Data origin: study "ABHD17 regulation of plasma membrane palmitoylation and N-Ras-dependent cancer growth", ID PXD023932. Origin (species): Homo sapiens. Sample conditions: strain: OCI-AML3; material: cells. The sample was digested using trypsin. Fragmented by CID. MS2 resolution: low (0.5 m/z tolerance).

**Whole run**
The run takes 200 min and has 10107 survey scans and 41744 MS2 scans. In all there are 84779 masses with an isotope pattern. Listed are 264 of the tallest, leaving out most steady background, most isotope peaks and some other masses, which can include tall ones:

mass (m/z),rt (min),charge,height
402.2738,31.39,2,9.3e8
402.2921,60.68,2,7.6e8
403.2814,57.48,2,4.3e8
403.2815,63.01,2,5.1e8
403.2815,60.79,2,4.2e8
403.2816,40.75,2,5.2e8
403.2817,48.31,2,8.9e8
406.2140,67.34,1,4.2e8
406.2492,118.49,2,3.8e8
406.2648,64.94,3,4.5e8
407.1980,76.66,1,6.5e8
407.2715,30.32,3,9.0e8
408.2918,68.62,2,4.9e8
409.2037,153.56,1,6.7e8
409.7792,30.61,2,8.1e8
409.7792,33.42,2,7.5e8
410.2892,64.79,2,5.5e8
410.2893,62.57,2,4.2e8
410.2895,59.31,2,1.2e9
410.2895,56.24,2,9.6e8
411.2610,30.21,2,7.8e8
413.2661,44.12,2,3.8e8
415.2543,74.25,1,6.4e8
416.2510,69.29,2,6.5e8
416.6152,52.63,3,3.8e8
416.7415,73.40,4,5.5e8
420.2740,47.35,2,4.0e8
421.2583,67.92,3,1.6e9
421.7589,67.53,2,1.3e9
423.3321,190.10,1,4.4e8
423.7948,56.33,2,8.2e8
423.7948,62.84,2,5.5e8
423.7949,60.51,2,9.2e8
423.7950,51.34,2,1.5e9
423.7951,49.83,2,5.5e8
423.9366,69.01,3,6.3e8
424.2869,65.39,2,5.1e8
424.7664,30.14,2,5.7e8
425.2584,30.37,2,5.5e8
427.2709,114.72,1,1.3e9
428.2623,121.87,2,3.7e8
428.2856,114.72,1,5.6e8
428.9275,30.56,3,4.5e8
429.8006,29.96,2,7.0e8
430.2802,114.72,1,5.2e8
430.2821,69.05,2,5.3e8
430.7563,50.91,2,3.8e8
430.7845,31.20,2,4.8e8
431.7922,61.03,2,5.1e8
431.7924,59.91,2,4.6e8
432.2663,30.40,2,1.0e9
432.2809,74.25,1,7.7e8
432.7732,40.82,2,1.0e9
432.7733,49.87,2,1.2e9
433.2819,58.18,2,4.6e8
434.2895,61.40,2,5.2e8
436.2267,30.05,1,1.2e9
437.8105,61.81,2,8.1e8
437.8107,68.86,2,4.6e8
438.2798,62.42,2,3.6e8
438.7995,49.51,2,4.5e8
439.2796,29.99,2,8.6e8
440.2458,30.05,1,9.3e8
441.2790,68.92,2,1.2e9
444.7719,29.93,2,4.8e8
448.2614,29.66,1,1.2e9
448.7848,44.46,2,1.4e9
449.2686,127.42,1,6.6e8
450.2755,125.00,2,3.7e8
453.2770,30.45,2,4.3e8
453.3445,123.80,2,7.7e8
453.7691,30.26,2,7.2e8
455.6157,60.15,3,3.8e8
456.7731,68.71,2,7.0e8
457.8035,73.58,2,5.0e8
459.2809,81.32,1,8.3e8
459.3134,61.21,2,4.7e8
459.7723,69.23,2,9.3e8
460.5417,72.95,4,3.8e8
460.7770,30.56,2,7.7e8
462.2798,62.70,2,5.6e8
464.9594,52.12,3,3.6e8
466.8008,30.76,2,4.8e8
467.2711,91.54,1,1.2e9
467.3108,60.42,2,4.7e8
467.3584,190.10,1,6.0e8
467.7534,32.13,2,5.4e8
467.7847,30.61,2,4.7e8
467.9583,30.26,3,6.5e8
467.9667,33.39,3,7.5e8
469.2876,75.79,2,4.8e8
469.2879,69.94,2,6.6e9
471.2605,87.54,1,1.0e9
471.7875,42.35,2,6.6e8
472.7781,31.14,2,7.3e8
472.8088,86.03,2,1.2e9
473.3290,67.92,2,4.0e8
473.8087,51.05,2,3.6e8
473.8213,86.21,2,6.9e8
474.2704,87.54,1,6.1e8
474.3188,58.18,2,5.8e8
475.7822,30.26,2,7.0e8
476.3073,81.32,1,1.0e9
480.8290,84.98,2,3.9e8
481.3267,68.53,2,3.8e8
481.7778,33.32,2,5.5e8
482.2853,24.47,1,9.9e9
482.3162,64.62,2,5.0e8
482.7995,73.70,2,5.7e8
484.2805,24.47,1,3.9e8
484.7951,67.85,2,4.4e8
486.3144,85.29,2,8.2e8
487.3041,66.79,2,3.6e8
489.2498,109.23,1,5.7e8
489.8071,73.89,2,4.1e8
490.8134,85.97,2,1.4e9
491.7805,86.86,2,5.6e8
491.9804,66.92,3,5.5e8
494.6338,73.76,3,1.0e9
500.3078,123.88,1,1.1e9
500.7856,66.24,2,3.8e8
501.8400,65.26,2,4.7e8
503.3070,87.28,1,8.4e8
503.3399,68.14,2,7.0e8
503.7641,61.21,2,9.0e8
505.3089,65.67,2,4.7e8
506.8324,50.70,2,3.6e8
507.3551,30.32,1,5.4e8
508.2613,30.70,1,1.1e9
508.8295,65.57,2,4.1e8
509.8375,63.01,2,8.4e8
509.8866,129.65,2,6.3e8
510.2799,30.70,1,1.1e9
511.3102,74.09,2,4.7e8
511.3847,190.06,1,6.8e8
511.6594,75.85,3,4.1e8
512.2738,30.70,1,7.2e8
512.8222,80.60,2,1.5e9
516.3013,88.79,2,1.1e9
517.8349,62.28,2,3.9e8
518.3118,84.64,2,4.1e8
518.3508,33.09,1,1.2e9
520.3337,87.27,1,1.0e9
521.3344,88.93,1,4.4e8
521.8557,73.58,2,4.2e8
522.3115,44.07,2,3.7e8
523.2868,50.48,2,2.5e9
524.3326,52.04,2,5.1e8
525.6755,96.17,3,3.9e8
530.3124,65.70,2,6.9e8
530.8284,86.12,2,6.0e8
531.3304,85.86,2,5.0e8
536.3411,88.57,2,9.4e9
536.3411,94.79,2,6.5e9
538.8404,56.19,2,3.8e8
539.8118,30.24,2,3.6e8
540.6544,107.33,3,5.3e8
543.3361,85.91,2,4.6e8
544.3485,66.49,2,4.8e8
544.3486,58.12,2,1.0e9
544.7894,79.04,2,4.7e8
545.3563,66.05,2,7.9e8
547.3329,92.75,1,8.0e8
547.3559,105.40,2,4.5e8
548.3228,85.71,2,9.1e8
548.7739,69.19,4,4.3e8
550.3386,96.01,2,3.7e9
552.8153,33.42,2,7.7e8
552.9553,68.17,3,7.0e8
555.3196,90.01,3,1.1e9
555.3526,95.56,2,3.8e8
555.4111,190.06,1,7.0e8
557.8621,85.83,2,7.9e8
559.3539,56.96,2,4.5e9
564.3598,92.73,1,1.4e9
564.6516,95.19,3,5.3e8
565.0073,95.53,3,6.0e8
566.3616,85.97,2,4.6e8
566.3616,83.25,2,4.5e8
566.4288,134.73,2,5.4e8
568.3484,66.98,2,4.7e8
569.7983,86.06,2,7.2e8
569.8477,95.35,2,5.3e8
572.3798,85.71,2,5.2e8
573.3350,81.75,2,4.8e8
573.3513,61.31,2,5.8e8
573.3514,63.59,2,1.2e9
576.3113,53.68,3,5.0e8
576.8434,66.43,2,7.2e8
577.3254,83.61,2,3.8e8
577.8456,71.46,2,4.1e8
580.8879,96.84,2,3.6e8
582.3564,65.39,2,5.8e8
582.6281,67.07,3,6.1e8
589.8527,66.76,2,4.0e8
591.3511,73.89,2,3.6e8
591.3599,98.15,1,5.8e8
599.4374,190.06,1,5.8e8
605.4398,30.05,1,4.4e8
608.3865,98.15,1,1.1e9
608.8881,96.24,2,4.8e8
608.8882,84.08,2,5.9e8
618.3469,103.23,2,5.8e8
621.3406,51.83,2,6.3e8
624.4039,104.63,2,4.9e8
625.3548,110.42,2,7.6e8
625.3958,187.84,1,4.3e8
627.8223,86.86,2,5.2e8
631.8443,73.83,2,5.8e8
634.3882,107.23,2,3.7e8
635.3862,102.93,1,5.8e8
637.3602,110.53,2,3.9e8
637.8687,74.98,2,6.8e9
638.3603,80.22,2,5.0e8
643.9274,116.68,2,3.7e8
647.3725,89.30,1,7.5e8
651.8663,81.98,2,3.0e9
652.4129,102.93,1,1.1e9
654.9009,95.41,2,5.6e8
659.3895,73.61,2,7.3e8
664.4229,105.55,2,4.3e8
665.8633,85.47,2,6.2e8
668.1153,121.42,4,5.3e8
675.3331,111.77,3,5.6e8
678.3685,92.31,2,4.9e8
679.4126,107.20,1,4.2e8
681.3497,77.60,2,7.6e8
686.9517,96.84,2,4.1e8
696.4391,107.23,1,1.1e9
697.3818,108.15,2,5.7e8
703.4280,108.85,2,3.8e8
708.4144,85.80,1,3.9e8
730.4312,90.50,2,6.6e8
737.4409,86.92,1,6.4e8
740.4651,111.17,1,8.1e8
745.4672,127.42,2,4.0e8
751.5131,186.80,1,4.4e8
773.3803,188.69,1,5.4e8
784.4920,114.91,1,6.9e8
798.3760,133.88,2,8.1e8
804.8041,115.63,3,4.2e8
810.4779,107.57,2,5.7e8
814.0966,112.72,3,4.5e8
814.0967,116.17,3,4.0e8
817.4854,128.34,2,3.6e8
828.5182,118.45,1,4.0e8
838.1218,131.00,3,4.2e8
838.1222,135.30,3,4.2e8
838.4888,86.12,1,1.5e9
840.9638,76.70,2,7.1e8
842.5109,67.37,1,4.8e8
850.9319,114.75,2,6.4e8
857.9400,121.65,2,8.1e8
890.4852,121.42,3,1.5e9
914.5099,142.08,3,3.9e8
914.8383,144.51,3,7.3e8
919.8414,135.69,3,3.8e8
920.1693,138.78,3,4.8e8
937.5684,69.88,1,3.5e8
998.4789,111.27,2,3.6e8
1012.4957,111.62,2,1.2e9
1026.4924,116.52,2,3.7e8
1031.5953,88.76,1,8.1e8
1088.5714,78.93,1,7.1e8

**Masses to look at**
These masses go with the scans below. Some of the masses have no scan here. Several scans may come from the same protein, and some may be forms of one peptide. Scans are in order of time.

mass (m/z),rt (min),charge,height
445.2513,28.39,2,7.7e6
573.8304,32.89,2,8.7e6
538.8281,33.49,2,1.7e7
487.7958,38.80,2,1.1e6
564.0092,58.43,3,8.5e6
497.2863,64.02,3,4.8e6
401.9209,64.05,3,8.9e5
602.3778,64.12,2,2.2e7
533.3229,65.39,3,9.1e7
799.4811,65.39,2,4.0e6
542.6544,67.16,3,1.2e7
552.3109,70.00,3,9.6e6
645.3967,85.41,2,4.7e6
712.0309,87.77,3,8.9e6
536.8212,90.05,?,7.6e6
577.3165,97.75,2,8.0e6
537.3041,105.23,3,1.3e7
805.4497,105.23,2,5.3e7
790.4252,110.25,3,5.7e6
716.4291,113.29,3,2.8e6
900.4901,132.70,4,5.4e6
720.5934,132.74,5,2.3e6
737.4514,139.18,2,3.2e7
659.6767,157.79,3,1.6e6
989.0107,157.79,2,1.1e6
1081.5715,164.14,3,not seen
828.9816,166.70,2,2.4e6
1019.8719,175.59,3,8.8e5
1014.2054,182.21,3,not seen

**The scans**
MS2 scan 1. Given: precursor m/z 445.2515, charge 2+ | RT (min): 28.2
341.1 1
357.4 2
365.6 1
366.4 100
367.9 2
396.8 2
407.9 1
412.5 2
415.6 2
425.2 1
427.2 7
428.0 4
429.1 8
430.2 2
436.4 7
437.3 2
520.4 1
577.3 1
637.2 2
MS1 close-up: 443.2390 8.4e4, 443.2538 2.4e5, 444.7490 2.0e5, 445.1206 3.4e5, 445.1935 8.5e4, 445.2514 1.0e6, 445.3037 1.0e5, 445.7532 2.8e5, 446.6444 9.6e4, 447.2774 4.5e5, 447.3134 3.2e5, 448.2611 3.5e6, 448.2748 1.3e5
Suggested sequence: SAPGGGSK(tmt) [95%]
Source protein: Nucleophosmin (NPM1, P06748)
Peak labels:
y6^2: 366.4
b6: 427.2
y6-H2O^2: 357.4
precursor-H2O^2: 436.4

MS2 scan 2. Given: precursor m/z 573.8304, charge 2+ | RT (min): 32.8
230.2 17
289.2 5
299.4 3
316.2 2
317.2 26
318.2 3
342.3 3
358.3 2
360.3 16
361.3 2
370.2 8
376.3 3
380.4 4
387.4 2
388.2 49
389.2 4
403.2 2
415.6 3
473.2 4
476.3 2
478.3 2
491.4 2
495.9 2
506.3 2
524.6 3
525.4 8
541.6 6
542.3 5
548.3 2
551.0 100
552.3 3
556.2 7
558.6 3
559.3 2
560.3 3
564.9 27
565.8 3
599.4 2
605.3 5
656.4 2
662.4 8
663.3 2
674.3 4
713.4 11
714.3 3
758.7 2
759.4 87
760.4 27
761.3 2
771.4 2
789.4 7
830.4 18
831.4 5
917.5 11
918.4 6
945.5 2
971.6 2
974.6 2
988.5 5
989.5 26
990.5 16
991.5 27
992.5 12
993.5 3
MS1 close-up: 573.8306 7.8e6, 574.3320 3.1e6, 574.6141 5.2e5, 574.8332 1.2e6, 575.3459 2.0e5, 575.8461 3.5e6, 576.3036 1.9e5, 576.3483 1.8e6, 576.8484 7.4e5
Suggested sequence: (tmt)-SAPGGGS(fo)K(tmt) [90%]
Source protein: Nucleophosmin (NPM1, P06748)
Peak labels:
y1: 376.3
y3: 548.3
y4: 605.3
y5: 662.4
y6: 759.4
y6^2: 380.4
y7: 830.4
b1: 317.2
b2: 388.2
b4: 542.3
b5: 599.4
b7: 771.4
y1-H2O: 358.3
y2-H2O: 473.2
b2-H2O: 370.2
a1: 289.2
a2: 360.3
precursor-H2O^2: 564.9
b2 isotope: 389.2
y5 isotope: 663.3
y6 isotope: 760.4
y7 isotope: 831.4

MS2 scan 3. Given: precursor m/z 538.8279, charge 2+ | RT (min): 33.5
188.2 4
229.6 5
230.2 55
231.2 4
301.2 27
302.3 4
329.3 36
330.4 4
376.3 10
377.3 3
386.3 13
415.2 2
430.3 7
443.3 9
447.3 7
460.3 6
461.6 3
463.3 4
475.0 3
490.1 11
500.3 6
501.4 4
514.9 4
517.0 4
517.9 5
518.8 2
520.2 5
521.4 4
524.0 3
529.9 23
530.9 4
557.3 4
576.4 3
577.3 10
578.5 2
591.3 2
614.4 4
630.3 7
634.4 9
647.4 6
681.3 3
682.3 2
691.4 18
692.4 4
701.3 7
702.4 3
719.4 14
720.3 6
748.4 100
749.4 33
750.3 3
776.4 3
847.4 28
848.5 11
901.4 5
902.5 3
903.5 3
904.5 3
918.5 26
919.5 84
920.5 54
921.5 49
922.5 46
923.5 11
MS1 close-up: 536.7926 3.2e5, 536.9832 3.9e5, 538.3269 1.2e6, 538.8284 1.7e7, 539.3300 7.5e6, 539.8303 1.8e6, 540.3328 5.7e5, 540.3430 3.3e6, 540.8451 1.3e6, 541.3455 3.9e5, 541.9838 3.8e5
Suggested sequence: (tmt)-VGGGGGSK(tmt) [98%]
Source protein: AP-1 complex-associated regulatory protein (AP1AR, Q63HQ0)
Peak labels:
y1: 376.3
y2: 463.3
y4: 577.3
y5: 634.4
y6: 691.4
y7: 748.4
b1: 329.3
b2: 386.3
b3: 443.3
b4: 500.3
b5: 557.3
b6: 614.4
b7: 701.3
a1: 301.2
precursor-H2O^2: 529.9
y1 isotope: 377.3
y4 isotope: 578.5
y6 isotope: 692.4
b7 isotope: 702.4
y7 isotope: 749.4

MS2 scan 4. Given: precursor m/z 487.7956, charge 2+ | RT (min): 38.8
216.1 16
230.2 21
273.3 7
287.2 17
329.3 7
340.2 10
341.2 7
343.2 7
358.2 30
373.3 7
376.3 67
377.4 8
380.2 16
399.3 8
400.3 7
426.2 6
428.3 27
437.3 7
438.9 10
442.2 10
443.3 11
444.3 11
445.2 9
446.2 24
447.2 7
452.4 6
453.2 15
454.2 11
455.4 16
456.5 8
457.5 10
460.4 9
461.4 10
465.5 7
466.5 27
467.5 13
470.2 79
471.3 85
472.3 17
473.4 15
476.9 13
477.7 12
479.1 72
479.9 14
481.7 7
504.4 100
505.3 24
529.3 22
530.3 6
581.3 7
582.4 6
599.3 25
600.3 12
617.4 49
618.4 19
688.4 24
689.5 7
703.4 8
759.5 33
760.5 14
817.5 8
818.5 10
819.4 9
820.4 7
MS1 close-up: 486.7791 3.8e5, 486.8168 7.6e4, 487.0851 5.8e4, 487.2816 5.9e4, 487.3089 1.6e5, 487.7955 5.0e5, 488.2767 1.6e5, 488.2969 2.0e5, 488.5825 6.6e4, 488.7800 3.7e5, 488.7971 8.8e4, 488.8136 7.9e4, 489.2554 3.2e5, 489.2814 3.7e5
Suggested sequence: SQAALQK(tmt) [99%]
Source protein: MICOS complex subunit MIC13 (MICOS13, Q5XKP0) (or a close relative)
Peak labels:
y1: 376.3
y2: 504.4
y3: 617.4
y4: 688.4
y5: 759.5
b2: 216.1
b3: 287.2
b4: 358.2
b5: 471.3
b6: 599.3
b4-H2O: 340.2
b5-H2O: 453.2
b6-H2O: 581.3
precursor-H2O^2: 479.1
y1 isotope: 377.4
b5 isotope: 472.3
y2 isotope: 505.3
b6 isotope: 600.3
y3 isotope: 618.4
y4 isotope: 689.5
y5 isotope: 760.5

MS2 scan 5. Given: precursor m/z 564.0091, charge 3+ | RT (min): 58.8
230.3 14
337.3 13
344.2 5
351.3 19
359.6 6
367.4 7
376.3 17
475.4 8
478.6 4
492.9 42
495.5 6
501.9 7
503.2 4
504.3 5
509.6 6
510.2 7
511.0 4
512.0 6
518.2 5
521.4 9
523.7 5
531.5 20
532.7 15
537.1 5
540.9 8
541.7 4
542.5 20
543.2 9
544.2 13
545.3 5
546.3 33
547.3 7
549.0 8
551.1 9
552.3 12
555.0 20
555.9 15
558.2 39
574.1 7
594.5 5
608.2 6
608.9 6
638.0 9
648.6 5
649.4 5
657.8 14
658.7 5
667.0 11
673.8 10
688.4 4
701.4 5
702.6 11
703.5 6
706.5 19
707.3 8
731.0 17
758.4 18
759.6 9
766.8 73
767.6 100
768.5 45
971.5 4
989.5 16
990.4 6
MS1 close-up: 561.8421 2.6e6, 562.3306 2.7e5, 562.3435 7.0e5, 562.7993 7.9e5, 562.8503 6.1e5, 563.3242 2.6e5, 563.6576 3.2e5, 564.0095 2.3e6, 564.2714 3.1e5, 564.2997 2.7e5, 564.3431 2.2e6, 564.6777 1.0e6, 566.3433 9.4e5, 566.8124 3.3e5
Suggested sequence: (tmt)-NK(tmt)PGEGSSVK(tmt) [99%]
Source protein: A-kinase anchor protein 7 isoforms alpha and beta (AKAP7, O43687)
Peak labels:
y1: 376.3
y2: 475.4
y4: 649.4
y5: 706.5
y8: 989.5
y8^2: 495.5
b1: 344.2
b2: 701.4
b2^2: 351.3
b5^2: 492.9
b6^2: 521.4
b9^2: 657.8
y9^2 or a2: 673.8
precursor-H2O^3: 558.2
y5 isotope: 707.3
y8 isotope: 990.4

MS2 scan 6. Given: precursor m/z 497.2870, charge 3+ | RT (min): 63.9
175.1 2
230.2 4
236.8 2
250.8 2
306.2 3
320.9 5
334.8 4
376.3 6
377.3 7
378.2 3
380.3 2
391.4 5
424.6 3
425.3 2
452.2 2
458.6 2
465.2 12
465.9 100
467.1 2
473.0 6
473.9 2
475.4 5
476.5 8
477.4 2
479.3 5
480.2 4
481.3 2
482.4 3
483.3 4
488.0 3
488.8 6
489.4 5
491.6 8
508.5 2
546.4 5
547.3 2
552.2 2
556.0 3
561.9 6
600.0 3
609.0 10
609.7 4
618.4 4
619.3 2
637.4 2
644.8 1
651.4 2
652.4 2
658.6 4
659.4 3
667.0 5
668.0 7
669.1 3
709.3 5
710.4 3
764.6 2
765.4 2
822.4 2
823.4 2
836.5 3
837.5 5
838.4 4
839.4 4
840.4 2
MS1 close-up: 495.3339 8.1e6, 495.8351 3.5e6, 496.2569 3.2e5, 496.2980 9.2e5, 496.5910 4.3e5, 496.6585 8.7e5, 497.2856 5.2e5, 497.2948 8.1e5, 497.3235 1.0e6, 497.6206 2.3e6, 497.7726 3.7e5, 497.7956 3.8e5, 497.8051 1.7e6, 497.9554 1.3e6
Suggested sequence: (tmt)-RNPALYASNVR [99%]
Source protein: Lysophosphatidylcholine acyltransferase 1 (LPCAT1, Q8NF37)
Peak labels:
y1: 175.1
y5: 546.4
y6: 709.3
y7: 822.4
b9^2: 609.0

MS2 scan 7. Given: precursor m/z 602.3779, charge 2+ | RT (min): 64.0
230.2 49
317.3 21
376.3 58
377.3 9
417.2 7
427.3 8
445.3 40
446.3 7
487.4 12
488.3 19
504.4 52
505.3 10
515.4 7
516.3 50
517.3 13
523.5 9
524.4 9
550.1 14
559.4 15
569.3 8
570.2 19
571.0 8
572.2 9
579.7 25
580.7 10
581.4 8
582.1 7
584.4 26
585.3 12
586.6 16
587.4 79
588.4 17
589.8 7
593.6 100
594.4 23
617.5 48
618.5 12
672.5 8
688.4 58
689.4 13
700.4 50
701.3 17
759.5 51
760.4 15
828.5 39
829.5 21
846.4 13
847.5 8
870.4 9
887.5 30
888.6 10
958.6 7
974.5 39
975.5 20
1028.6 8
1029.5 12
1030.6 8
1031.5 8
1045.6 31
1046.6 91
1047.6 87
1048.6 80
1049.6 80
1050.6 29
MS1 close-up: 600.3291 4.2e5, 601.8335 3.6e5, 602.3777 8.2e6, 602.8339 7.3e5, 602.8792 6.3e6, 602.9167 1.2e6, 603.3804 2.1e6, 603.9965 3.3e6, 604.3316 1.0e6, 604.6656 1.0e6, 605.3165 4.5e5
Relative to scan 4, this peptide measures about 229.16 Da heavier. Recurring here: scan 4's y1, y2, y3, y4 and y5. Shifted by that mass: scan 4's b2 to 445.3, b3 to 516.3, b4 to 587.4, b5 to 700.4, b6 to 828.5.
Suggested sequence: (tmt)-SQAALQK(tmt) [99%]
Source protein: MICOS complex subunit MIC13 (MICOS13, Q5XKP0) (or a close relative)
Peak labels:
y1: 376.3
y2: 504.4
y3: 617.5
y4: 688.4
y5: 759.5
y6: 887.5
b1: 317.3
b2: 445.3
b3: 516.3
b4: 587.4
b5: 700.4
b6: 828.5
b2-H2O: 427.3
b4-H2O: 569.3
a2: 417.2
a3: 488.3
a4: 559.4
a5: 672.5
precursor-H2O^2: 593.6
y1 isotope: 377.3
b2 isotope: 446.3
y2 isotope: 505.3
b3 isotope: 517.3
b4 isotope: 588.4
y3 isotope: 618.5
y4 isotope: 689.4
b5 isotope: 701.3
y5 isotope: 760.4
b6 isotope: 829.5
y6 isotope: 888.6

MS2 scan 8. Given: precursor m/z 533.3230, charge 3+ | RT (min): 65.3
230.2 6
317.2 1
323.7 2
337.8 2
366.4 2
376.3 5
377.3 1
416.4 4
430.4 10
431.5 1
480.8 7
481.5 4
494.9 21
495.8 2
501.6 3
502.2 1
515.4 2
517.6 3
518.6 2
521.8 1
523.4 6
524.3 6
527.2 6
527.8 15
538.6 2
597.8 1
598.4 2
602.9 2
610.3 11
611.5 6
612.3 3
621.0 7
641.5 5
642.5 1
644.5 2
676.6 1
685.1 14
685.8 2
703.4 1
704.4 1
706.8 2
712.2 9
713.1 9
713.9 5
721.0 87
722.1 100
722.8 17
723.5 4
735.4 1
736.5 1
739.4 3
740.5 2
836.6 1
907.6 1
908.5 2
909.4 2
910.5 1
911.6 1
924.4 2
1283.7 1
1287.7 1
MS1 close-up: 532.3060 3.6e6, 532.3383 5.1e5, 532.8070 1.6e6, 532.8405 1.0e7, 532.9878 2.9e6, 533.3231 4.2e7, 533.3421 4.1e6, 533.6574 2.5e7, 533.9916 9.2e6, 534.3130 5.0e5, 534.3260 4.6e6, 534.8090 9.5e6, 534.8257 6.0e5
Suggested sequence: (tmt)-SK(tmt)GQESFK(tmt) [99%]
Source protein: Nucleophosmin (NPM1, P06748)
Peak labels:
y1: 376.3
y2: 523.4
y3: 610.3
y4: 739.4
y7^2: 641.5
b2^2: 337.8
b4^2: 430.4
b5^2: 494.9
y1 isotope: 377.3
y4 isotope: 740.5

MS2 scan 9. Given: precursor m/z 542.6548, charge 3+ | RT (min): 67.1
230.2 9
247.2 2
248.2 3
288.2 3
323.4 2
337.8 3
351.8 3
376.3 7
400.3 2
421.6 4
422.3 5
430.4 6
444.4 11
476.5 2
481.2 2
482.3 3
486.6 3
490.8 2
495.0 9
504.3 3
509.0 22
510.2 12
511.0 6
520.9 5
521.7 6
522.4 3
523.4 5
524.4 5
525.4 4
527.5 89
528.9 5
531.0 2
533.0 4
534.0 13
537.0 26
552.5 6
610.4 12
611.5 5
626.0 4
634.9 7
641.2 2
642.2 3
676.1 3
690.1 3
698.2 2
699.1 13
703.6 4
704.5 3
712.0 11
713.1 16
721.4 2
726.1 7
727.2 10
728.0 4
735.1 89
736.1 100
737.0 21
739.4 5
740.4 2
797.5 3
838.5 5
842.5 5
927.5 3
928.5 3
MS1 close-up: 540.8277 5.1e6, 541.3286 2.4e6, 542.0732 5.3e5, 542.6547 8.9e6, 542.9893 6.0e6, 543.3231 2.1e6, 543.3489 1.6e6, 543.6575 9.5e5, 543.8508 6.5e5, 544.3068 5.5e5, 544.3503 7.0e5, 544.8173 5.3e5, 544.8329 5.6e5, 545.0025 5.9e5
Suggested sequence: (tmt)-S(fo)K(tmt)GQESFK(tmt) [40%]
Source protein: Nucleophosmin (NPM1, P06748), if the peptide is right
Peak labels:
y1: 376.3
y2: 523.4
y3: 610.4
y4: 739.4
b4^2: 444.4
b5^2: 509.0
precursor-H2O^3: 537.0
y3 isotope: 611.5
y4 isotope: 740.4

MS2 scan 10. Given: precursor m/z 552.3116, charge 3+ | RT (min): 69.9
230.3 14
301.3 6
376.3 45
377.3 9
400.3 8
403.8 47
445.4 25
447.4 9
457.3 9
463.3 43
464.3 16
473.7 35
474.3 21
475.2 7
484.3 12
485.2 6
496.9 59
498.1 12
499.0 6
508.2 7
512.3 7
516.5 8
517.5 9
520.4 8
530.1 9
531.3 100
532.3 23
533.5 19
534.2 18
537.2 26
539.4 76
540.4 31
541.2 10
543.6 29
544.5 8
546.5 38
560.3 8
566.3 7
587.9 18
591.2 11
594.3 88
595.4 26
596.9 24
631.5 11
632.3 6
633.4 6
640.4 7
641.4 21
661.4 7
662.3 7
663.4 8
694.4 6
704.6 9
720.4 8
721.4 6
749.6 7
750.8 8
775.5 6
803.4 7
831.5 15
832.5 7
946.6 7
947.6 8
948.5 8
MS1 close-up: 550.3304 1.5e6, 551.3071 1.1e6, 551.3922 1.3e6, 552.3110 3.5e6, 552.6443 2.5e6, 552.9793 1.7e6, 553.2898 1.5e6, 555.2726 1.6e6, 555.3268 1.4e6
Suggested sequence: (tmt)-QVHPDT(fo)GISSK(tmt) [80%]; or (tmt)-QVHPDTGIS(fo)SK(tmt) [5%]
Same sequence; the site is what is uncertain.
Source protein: Histone H2B type 3-B (H2BC26, Q8N257) (or a close relative)
Peak labels (best match):
y1: 376.3
y2: 463.3
y4: 663.4
y5: 720.4
y8^2: 531.3
b2: 457.3
b3: 594.3
b5^2: 403.8
b7^2: 496.9
b9^2: 596.9
b9-H2O^2: 587.9
b10-H2O^2: 631.5
a3: 566.3
precursor-H2O^3: 546.5
y1 isotope: 377.3
y2 isotope: 464.3
b3 isotope: 595.4

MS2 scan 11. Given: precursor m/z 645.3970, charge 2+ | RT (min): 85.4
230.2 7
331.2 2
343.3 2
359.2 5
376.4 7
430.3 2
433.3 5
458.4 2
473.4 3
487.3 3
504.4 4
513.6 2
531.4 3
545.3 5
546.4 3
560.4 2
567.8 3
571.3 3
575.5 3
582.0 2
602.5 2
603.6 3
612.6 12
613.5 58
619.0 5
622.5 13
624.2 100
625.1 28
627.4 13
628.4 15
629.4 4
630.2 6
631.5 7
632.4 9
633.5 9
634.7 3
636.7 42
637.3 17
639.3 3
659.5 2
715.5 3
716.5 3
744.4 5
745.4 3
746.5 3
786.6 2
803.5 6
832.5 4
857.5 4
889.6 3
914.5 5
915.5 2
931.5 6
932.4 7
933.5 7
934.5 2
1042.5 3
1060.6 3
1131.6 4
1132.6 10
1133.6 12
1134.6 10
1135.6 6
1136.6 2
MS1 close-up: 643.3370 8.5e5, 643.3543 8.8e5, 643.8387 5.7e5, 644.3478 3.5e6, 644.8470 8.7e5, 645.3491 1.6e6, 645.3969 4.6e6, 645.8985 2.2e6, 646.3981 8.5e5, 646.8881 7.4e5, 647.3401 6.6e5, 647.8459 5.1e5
Suggested sequence: (tmt)-T(fo)VSLGAGAK(tmt) [40%]
Source protein: Nucleophosmin (NPM1, P06748), if the peptide is right
Peak labels:
y1: 376.4
y3: 504.4
y5: 632.4
y7: 832.5
y8: 931.5
b2: 458.4
b3: 545.3
b5: 715.5
b6: 786.6
y3-NH3: 487.3
a1: 331.2
precursor-H2O^2: 636.7
precursor-NH3^2: 637.3

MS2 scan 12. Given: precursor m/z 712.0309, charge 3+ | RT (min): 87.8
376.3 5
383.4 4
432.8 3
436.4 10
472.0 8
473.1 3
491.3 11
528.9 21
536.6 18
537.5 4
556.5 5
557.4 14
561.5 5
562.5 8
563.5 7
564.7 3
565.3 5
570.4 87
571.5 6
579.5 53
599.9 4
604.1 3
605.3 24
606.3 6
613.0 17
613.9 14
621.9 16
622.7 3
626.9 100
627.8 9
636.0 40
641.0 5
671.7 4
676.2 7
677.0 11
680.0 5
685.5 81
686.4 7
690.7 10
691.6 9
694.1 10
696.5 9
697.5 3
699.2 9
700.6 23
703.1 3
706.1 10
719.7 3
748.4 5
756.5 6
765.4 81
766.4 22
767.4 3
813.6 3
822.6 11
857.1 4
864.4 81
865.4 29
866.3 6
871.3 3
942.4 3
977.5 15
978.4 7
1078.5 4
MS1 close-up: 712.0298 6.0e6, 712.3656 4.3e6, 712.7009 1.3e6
Suggested sequence: (tmt)-FNAHGDANTIVC(cam)NS(fo)K(tmt) [90%]
Source protein: Galectin-1 (LGALS1, P09382)
Peak labels:
y1: 376.3
y3: 605.3
y4: 765.4
y5: 864.4
y5^2: 432.8
y6: 977.5
y7: 1078.5
b4: 699.2
b6^2: 436.4
b7: 942.4
b7^2: 472.0
b8^2: 528.9
b9^2: 579.5
b10^2: 636.0
b11^2: 685.5
y4-NH3: 748.4
b9-H2O^2: 570.4
b10-H2O^2: 626.9
y2 or b2: 491.3
y13^2 or b13^2: 822.6
precursor-H2O^3: 706.1
y3 isotope: 606.3
y4 isotope: 766.4
y5 isotope: 865.4
y6 isotope: 978.4

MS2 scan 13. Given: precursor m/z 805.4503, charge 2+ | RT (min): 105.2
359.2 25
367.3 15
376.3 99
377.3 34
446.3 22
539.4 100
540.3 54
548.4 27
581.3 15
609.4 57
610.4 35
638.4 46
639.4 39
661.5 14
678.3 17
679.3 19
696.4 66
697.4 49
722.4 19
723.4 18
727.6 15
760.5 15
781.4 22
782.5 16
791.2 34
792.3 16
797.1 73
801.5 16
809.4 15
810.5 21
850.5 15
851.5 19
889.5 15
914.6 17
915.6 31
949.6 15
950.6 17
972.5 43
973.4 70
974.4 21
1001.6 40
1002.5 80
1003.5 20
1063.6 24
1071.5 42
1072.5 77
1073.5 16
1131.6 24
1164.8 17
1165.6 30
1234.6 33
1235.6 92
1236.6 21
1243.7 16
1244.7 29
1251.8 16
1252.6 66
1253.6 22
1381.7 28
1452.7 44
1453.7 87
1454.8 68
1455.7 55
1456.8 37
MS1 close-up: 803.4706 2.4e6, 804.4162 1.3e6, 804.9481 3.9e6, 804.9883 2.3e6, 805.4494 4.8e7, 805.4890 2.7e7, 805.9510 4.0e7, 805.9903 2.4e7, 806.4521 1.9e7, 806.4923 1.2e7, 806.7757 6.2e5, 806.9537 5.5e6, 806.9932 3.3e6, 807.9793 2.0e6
Suggested sequence: (tmt)-ESYSIYVYK(tmt) [99%]
Source protein: Histone H2B type 3-B (H2BC26, Q8N257) (or a close relative)
Peak labels:
y1: 376.3
y2: 539.4
y3: 638.4
y4: 801.5
y5: 914.6
y6: 1001.6
y7: 1164.8
y8: 1251.8
b1: 359.2
b2: 446.3
b3: 609.4
b4: 696.4
b5: 809.4
b6: 972.5
b7: 1071.5
b8: 1234.6
b4-H2O: 678.3
a3: 581.3
a5: 781.4
y1 isotope: 377.3

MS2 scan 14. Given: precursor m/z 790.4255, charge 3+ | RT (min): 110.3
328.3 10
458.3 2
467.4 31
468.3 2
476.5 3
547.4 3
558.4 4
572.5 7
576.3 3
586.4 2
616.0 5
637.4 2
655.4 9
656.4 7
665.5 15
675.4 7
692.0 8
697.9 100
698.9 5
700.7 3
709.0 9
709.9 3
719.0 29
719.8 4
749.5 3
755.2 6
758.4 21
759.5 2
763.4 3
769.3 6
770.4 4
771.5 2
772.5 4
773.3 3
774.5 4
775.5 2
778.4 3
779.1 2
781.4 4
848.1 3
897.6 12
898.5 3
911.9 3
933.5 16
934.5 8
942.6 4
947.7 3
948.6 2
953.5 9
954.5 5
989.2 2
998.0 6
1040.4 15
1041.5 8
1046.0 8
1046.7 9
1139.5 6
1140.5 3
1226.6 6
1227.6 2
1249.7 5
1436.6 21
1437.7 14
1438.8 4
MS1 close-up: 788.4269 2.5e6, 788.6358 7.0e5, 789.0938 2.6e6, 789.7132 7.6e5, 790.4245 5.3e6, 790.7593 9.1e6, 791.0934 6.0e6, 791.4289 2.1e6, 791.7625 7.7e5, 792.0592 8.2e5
Suggested sequence: YDPSLK(tmt)PLSVSYDQATSLR [99%]
Source protein: Carbonic anhydrase 2 (CA2, P00918)
Peak labels:
y5: 547.4
y6: 675.4
y8: 953.5
y9: 1040.4
y10: 1139.5
y11: 1226.6
y13: 1436.6
y13^2: 719.0
y14^2: 897.6
y17^2: 1046.0
y17^3: 697.9
b5: 576.3
b6: 933.5
b6^2: 467.4
b9^2: 616.0
b10^2: 665.5
b11^2: 709.0
b13^2: 848.1
b14^2: 911.9
y17-H2O^3 or y17-NH3^3: 692.0
b6 isotope: 934.5
y8 isotope: 954.5
y10 isotope: 1140.5
y11 isotope: 1227.6
y13 isotope: 1437.7

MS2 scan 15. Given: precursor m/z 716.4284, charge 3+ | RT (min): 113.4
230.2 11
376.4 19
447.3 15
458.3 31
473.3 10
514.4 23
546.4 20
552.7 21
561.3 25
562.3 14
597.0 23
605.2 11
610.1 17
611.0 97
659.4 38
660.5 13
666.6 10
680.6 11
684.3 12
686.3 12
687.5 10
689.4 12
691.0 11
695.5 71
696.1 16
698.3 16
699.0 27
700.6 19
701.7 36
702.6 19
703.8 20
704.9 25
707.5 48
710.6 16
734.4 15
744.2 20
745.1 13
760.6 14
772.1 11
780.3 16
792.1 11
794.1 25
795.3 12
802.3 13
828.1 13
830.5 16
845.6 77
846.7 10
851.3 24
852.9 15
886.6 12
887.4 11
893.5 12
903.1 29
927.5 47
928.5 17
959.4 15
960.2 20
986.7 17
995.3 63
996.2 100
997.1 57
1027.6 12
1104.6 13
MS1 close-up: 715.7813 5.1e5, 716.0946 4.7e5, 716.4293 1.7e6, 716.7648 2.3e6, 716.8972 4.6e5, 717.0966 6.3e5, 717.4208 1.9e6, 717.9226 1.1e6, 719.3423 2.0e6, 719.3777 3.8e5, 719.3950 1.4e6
Suggested sequence: (tmt)-IDFEK(tmt)EPLGVNAK(tmt) [99%]
Source protein: Cytoplasmic aconitate hydratase (ACO1, P21399)
Peak labels:
y1: 376.4
y2: 447.3
y3: 561.3
y6: 830.5
y7: 927.5
y9^2: 707.5
y10^2: 772.1
y11^2: 845.6
y12^2: 903.1
b2: 458.3
b3: 605.2
b4: 734.4
b5^2: 546.4
b6^2: 611.0
b7^2: 659.4
b10^2: 794.1
b11^2: 851.3
b12^2: 886.6
precursor-H2O^3: 710.6
y7 isotope: 928.5

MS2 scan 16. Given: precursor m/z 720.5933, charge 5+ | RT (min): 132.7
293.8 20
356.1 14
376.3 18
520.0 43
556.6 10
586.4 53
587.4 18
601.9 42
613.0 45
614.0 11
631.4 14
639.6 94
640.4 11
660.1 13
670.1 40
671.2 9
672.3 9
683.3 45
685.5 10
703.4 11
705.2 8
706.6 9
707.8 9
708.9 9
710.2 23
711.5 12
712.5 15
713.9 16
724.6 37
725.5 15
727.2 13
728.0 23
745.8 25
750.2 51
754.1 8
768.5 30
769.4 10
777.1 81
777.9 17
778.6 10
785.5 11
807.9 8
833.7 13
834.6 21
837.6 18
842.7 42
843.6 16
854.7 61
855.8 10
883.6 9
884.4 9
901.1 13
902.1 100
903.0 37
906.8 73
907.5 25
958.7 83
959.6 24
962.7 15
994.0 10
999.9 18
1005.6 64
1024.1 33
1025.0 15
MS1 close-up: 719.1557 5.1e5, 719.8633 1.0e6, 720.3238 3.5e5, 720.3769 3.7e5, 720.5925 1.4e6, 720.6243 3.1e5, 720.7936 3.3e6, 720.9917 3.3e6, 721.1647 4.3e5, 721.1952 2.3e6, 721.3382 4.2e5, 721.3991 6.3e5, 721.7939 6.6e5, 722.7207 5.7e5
Suggested sequence: (tmt)-K(tmt)LNFNGEGEPEELMVDNWRPAQPLK(tmt) [99%]
Source protein: Carbonic anhydrase 2 (CA2, P00918)
Peak labels:
y1: 376.3
y3: 586.4
y5: 785.5
y7^2: 520.0
y8^2: 613.0
y9^2: 670.1
y11^2: 777.1
y12^2: 842.7
b7^2: 631.4
b8^2: 660.1
b9^2: 724.6
b11^2: 837.6
b12^2: 902.1
b13^2: 958.7
b14^2: 1024.1
b19^3: 906.8
y5-NH3: 768.5
y5-NH3 isotope: 769.4

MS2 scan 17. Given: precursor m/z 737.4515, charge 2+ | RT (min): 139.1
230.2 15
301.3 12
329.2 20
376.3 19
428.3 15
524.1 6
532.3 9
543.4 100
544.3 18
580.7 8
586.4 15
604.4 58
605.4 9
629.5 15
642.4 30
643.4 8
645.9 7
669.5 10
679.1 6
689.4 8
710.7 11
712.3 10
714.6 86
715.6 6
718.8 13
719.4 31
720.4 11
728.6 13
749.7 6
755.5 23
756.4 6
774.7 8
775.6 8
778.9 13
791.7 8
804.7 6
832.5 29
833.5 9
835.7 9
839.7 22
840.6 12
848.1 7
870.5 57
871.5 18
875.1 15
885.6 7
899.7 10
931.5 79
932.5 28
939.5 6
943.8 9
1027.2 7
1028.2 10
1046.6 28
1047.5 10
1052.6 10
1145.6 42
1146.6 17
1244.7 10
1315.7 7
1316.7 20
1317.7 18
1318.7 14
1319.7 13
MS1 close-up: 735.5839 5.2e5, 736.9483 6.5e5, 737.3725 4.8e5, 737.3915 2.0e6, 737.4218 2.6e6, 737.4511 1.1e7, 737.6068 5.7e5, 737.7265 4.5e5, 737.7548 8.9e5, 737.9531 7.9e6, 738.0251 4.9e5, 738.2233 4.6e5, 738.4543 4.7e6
Suggested sequence: (tmt)-VVDVLDS(fo)IK(tmt) [80%]
Source protein: Carbonic anhydrase 2 (CA2, P00918), if the peptide is right
Peak labels:
y1: 376.3
y3: 604.4
y4: 719.4
y5: 832.5
y6: 931.5
y7: 1046.6
y7^2: 524.1
y8: 1145.6
b1: 329.2
b2: 428.3
b3: 543.4
b4: 642.4
b5: 755.5
b6: 870.5
y3-H2O: 586.4
a1: 301.3
precursor-H2O^2: 728.6
b3 isotope: 544.3
y3 isotope: 605.4
b4 isotope: 643.4
y4 isotope: 720.4
b5 isotope: 756.4
y5 isotope: 833.5
b6 isotope: 871.5
y6 isotope: 932.5
y7 isotope: 1047.5
y8 isotope: 1146.6

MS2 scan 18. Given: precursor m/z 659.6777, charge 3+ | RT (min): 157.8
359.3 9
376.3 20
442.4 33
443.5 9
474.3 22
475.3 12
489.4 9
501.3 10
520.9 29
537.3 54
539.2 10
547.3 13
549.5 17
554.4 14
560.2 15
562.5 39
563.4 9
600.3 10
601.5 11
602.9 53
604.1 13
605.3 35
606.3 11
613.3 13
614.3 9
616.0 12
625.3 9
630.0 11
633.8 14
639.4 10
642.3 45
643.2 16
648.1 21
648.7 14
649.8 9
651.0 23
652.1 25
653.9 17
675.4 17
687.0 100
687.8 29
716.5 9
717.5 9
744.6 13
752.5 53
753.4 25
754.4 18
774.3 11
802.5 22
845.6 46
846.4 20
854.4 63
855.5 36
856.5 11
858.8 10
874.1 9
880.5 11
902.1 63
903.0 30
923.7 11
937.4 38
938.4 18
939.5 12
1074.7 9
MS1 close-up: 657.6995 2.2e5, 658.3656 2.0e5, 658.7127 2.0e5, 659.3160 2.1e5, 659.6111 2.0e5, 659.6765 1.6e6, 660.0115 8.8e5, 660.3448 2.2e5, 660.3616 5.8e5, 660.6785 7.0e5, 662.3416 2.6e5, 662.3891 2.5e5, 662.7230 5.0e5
Suggested sequence: (tmt)-IVPEGEWGQFMDALR [99%]
Source protein: RNA cytosine C(5)-methyltransferase NSUN2 (NSUN2, Q08J23)
Peak labels:
y3: 359.3
y4: 474.3
y5: 605.3
y7: 880.5
y8: 937.4
y9^2: 562.5
b2: 442.4
b6: 854.4
b7^2: 520.9
b8^2: 549.5
b9^2: 613.3
b10^2: 687.0
b13^2: 845.6
b14^2: 902.1
b11^2 or y6: 752.5
precursor-H2O^3: 653.9
b2 isotope: 443.5
y5 isotope: 606.3
b6 isotope: 855.5
y8 isotope: 938.4

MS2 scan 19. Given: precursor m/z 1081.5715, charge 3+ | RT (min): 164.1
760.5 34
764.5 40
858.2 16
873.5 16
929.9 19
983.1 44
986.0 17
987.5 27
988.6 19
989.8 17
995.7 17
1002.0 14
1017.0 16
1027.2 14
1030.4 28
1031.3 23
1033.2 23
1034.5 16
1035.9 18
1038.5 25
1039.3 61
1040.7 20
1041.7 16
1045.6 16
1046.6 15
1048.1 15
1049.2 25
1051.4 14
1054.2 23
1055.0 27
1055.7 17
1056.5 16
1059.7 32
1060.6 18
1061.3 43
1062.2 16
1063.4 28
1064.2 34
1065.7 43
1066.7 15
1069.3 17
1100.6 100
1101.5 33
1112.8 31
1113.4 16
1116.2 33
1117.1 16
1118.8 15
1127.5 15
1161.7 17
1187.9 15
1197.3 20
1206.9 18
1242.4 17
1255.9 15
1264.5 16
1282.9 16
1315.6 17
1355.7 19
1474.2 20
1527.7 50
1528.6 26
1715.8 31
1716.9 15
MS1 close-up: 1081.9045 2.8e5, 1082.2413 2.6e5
Suggested sequence: (tmt)-SNLVGMGVIPLEYLPGENADALGLTGQER [90%]
Source protein: Cytoplasmic aconitate hydratase (ACO1, P21399)
Peak labels:
y7: 760.5
y8: 873.5
y10: 1059.7
y15: 1527.7
y15^2: 764.5
y23^2: 1206.9
b8: 987.5
b9: 1100.6
b14: 1715.8
b22^2: 1242.4
b18-H2O^2: 1048.1
b8 isotope: 988.6
y10 isotope: 1060.6
b9 isotope: 1101.5
y15 isotope: 1528.6
b14 isotope: 1716.9

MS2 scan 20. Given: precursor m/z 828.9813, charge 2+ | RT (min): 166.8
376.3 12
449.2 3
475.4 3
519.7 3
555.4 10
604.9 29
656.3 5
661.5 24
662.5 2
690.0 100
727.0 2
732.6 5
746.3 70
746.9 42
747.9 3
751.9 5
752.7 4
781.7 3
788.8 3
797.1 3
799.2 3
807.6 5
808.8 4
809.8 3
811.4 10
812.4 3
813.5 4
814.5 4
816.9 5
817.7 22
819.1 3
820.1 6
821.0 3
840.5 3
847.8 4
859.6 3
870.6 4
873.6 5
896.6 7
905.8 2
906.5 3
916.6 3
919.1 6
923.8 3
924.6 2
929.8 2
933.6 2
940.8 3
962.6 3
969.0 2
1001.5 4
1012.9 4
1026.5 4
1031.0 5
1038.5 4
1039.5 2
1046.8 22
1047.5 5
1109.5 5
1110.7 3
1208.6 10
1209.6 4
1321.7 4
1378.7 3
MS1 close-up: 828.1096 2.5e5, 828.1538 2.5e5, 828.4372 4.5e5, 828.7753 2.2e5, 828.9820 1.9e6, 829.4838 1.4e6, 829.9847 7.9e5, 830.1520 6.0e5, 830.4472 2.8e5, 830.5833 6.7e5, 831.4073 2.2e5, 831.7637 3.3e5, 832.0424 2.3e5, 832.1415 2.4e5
Suggested sequence: (tmt)-AVQQPDGLAVLGIF [90%]
Source protein: Carbonic anhydrase 2 (CA2, P00918)
Peak labels:
y4: 449.2
y10: 1001.5
b4: 656.3
b8: 1038.5
b9: 1109.5
b10: 1208.6
b11: 1321.7
b12: 1378.7
a6: 840.5
b8 isotope: 1039.5
b9 isotope: 1110.7
b10 isotope: 1209.6

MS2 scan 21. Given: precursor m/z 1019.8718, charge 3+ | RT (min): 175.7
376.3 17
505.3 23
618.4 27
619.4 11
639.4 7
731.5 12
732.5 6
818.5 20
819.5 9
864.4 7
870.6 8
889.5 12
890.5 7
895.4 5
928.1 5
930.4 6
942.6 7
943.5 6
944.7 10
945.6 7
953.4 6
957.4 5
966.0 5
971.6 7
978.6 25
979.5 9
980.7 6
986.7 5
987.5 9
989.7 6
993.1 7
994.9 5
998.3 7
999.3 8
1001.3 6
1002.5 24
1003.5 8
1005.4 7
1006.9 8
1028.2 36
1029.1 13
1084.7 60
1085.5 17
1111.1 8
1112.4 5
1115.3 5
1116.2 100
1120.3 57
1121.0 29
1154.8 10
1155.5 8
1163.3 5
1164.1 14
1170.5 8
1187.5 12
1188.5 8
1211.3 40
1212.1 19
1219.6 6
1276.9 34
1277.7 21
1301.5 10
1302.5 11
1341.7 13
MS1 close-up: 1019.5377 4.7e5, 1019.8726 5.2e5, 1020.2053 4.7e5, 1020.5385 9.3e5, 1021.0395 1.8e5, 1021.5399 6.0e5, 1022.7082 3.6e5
Suggested sequence: (tmt)-M(ox)VYSTC(cam)SLNPIEDEAVIASLLEK(tmt) via the M+1 peak [90%]; or (tmt)-M(ox)VYSTC(cam)SLN(deam)PIEDEAVIASLLEK(tmt) [10%]
Deamidation and a 13C precursor both add about 1 Da.
Source protein: RNA cytosine C(5)-methyltransferase NSUN2 (NSUN2, Q08J23)
Peak labels (best match):
y1: 376.3
y2: 505.3
y3: 618.4
y4: 731.5
y5: 818.5
y6: 889.5
y7: 1002.5
b3: 639.4
b6: 987.5
b8: 1187.5
b9: 1301.5
b15^2: 978.6
b16^2: 1028.2
b17^2: 1084.7
b18^2: 1120.3
b21^2: 1276.9
b18-H2O^2: 1111.1
b20-H2O^2: 1211.3
b19-H2O^2 or y9-H2O: 1154.8
y3 isotope: 619.4
y4 isotope: 732.5
y5 isotope: 819.5
y6 isotope: 890.5
y7 isotope: 1003.5
b8 isotope: 1188.5

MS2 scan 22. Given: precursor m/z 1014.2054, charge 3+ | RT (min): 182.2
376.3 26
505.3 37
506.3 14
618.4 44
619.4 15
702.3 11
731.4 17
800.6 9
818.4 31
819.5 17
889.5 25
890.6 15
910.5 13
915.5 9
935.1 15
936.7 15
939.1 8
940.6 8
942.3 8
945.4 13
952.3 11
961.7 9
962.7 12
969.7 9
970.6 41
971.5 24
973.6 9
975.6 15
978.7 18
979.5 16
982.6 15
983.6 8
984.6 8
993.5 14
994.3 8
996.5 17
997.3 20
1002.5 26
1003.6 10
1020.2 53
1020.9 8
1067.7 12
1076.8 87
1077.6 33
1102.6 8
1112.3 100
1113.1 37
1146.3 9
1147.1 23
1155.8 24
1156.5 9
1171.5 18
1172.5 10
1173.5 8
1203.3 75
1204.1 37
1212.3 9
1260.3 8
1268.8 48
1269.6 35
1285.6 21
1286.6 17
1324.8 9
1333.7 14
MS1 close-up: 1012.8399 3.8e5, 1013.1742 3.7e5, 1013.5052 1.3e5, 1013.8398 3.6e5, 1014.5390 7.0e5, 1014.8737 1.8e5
Suggested sequence: (tmt)-MVYSTC(cam)SLNPIEDEAVIASLLEK(tmt) [99%]
Source protein: RNA cytosine C(5)-methyltransferase NSUN2 (NSUN2, Q08J23)
Peak labels:
y1: 376.3
y2: 505.3
y3: 618.4
y4: 731.4
y5: 818.4
y6: 889.5
y7: 1002.5
b8: 1171.5
b9: 1285.6
b14^2: 935.1
b15^2: 970.6
b16^2: 1020.2
b17^2: 1076.8
b18^2: 1112.3
b20^2: 1212.3
b21^2: 1268.8
b17-H2O^2: 1067.7
b20-H2O^2: 1203.3
b19^2 or y9-NH3: 1155.8
y2 isotope: 506.3
y3 isotope: 619.4
y5 isotope: 819.5
y6 isotope: 890.6
y7 isotope: 1003.6
b8 isotope: 1172.5
b9 isotope: 1286.6

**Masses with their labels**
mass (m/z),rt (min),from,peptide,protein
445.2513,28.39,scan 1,SAPGGGSK(tmt),NPM1
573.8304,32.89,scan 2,(tmt)-SAPGGGS(fo)K(tmt),NPM1
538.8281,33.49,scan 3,(tmt)-VGGGGGSK(tmt),AP1AR
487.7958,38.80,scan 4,SQAALQK(tmt),MICOS13 (or a close relative)
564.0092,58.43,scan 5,(tmt)-NK(tmt)PGEGSSVK(tmt),AKAP7
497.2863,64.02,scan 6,(tmt)-RNPALYASNVR,LPCAT1
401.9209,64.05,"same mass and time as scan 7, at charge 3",(tmt)-SQAALQK(tmt),MICOS13 (or a close relative)
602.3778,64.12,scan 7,(tmt)-SQAALQK(tmt),MICOS13 (or a close relative)
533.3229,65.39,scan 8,(tmt)-SK(tmt)GQESFK(tmt),NPM1
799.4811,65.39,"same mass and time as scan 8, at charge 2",(tmt)-SK(tmt)GQESFK(tmt),NPM1
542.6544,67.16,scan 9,(tmt)-S(fo)K(tmt)GQESFK(tmt) (only a guess),"NPM1, if the peptide is right"
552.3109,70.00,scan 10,(tmt)-QVHPDT(fo)GISSK(tmt) (site uncertain),H2BC26 (or a close relative)
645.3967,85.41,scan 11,(tmt)-T(fo)VSLGAGAK(tmt) (only a guess),"NPM1, if the peptide is right"
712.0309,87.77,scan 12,(tmt)-FNAHGDANTIVC(cam)NS(fo)K(tmt),LGALS1
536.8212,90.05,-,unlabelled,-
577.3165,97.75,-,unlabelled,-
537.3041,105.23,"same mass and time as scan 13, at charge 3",(tmt)-ESYSIYVYK(tmt),H2BC26 (or a close relative)
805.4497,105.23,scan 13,(tmt)-ESYSIYVYK(tmt),H2BC26 (or a close relative)
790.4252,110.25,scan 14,YDPSLK(tmt)PLSVSYDQATSLR,CA2
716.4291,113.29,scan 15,(tmt)-IDFEK(tmt)EPLGVNAK(tmt),ACO1
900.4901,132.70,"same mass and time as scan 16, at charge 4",(tmt)-K(tmt)LNFNGEGEPEELMVDNWRPAQPLK(tmt),CA2
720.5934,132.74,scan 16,(tmt)-K(tmt)LNFNGEGEPEELMVDNWRPAQPLK(tmt),CA2
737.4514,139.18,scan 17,(tmt)-VVDVLDS(fo)IK(tmt) (uncertain),"CA2, if the peptide is right"
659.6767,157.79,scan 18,(tmt)-IVPEGEWGQFMDALR,NSUN2
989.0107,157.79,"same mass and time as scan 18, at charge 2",(tmt)-IVPEGEWGQFMDALR,NSUN2
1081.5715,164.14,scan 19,(tmt)-SNLVGMGVIPLEYLPGENADALGLTGQER,ACO1
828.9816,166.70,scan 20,(tmt)-AVQQPDGLAVLGIF,CA2
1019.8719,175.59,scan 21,(tmt)-M(ox)VYSTC(cam)SLNPIEDEAVIASLLEK(tmt) via the M+1 peak,NSUN2
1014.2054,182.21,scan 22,(tmt)-MVYSTC(cam)SLNPIEDEAVIASLLEK(tmt),NSUN2

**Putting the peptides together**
- Scans 1, 2 and 8: 2 peptides of Nucleophosmin (NPM1, P06748). These scans cover residues 143-150 and 222-229 of its 294 residues. Scans 9 and 11 may belong here too.
- Scans 10 and 13: 2 peptides of Histone H2B type 3-B (H2BC26, Q8N257). These scans cover residues 36-44 and 48-58 of its 126 residues. Each could also come from a close relative.
- Scans 14, 16 and 20: 3 peptides of Carbonic anhydrase 2 (CA2, P00918). These scans cover residues 40-58, 133-146 and 227-251 of its 260 residues. Scan 17 may belong here too.
- Scans 15 and 19: 2 peptides of Cytoplasmic aconitate hydratase (ACO1, P21399). These scans cover residues 568-580 and 806-834 of its 889 residues.
- Scans 18, 21 and 22: 2 peptides of RNA cytosine C(5)-methyltransferase NSUN2 (NSUN2, Q08J23). These scans cover residues 57-71 and 316-338 of its 767 residues.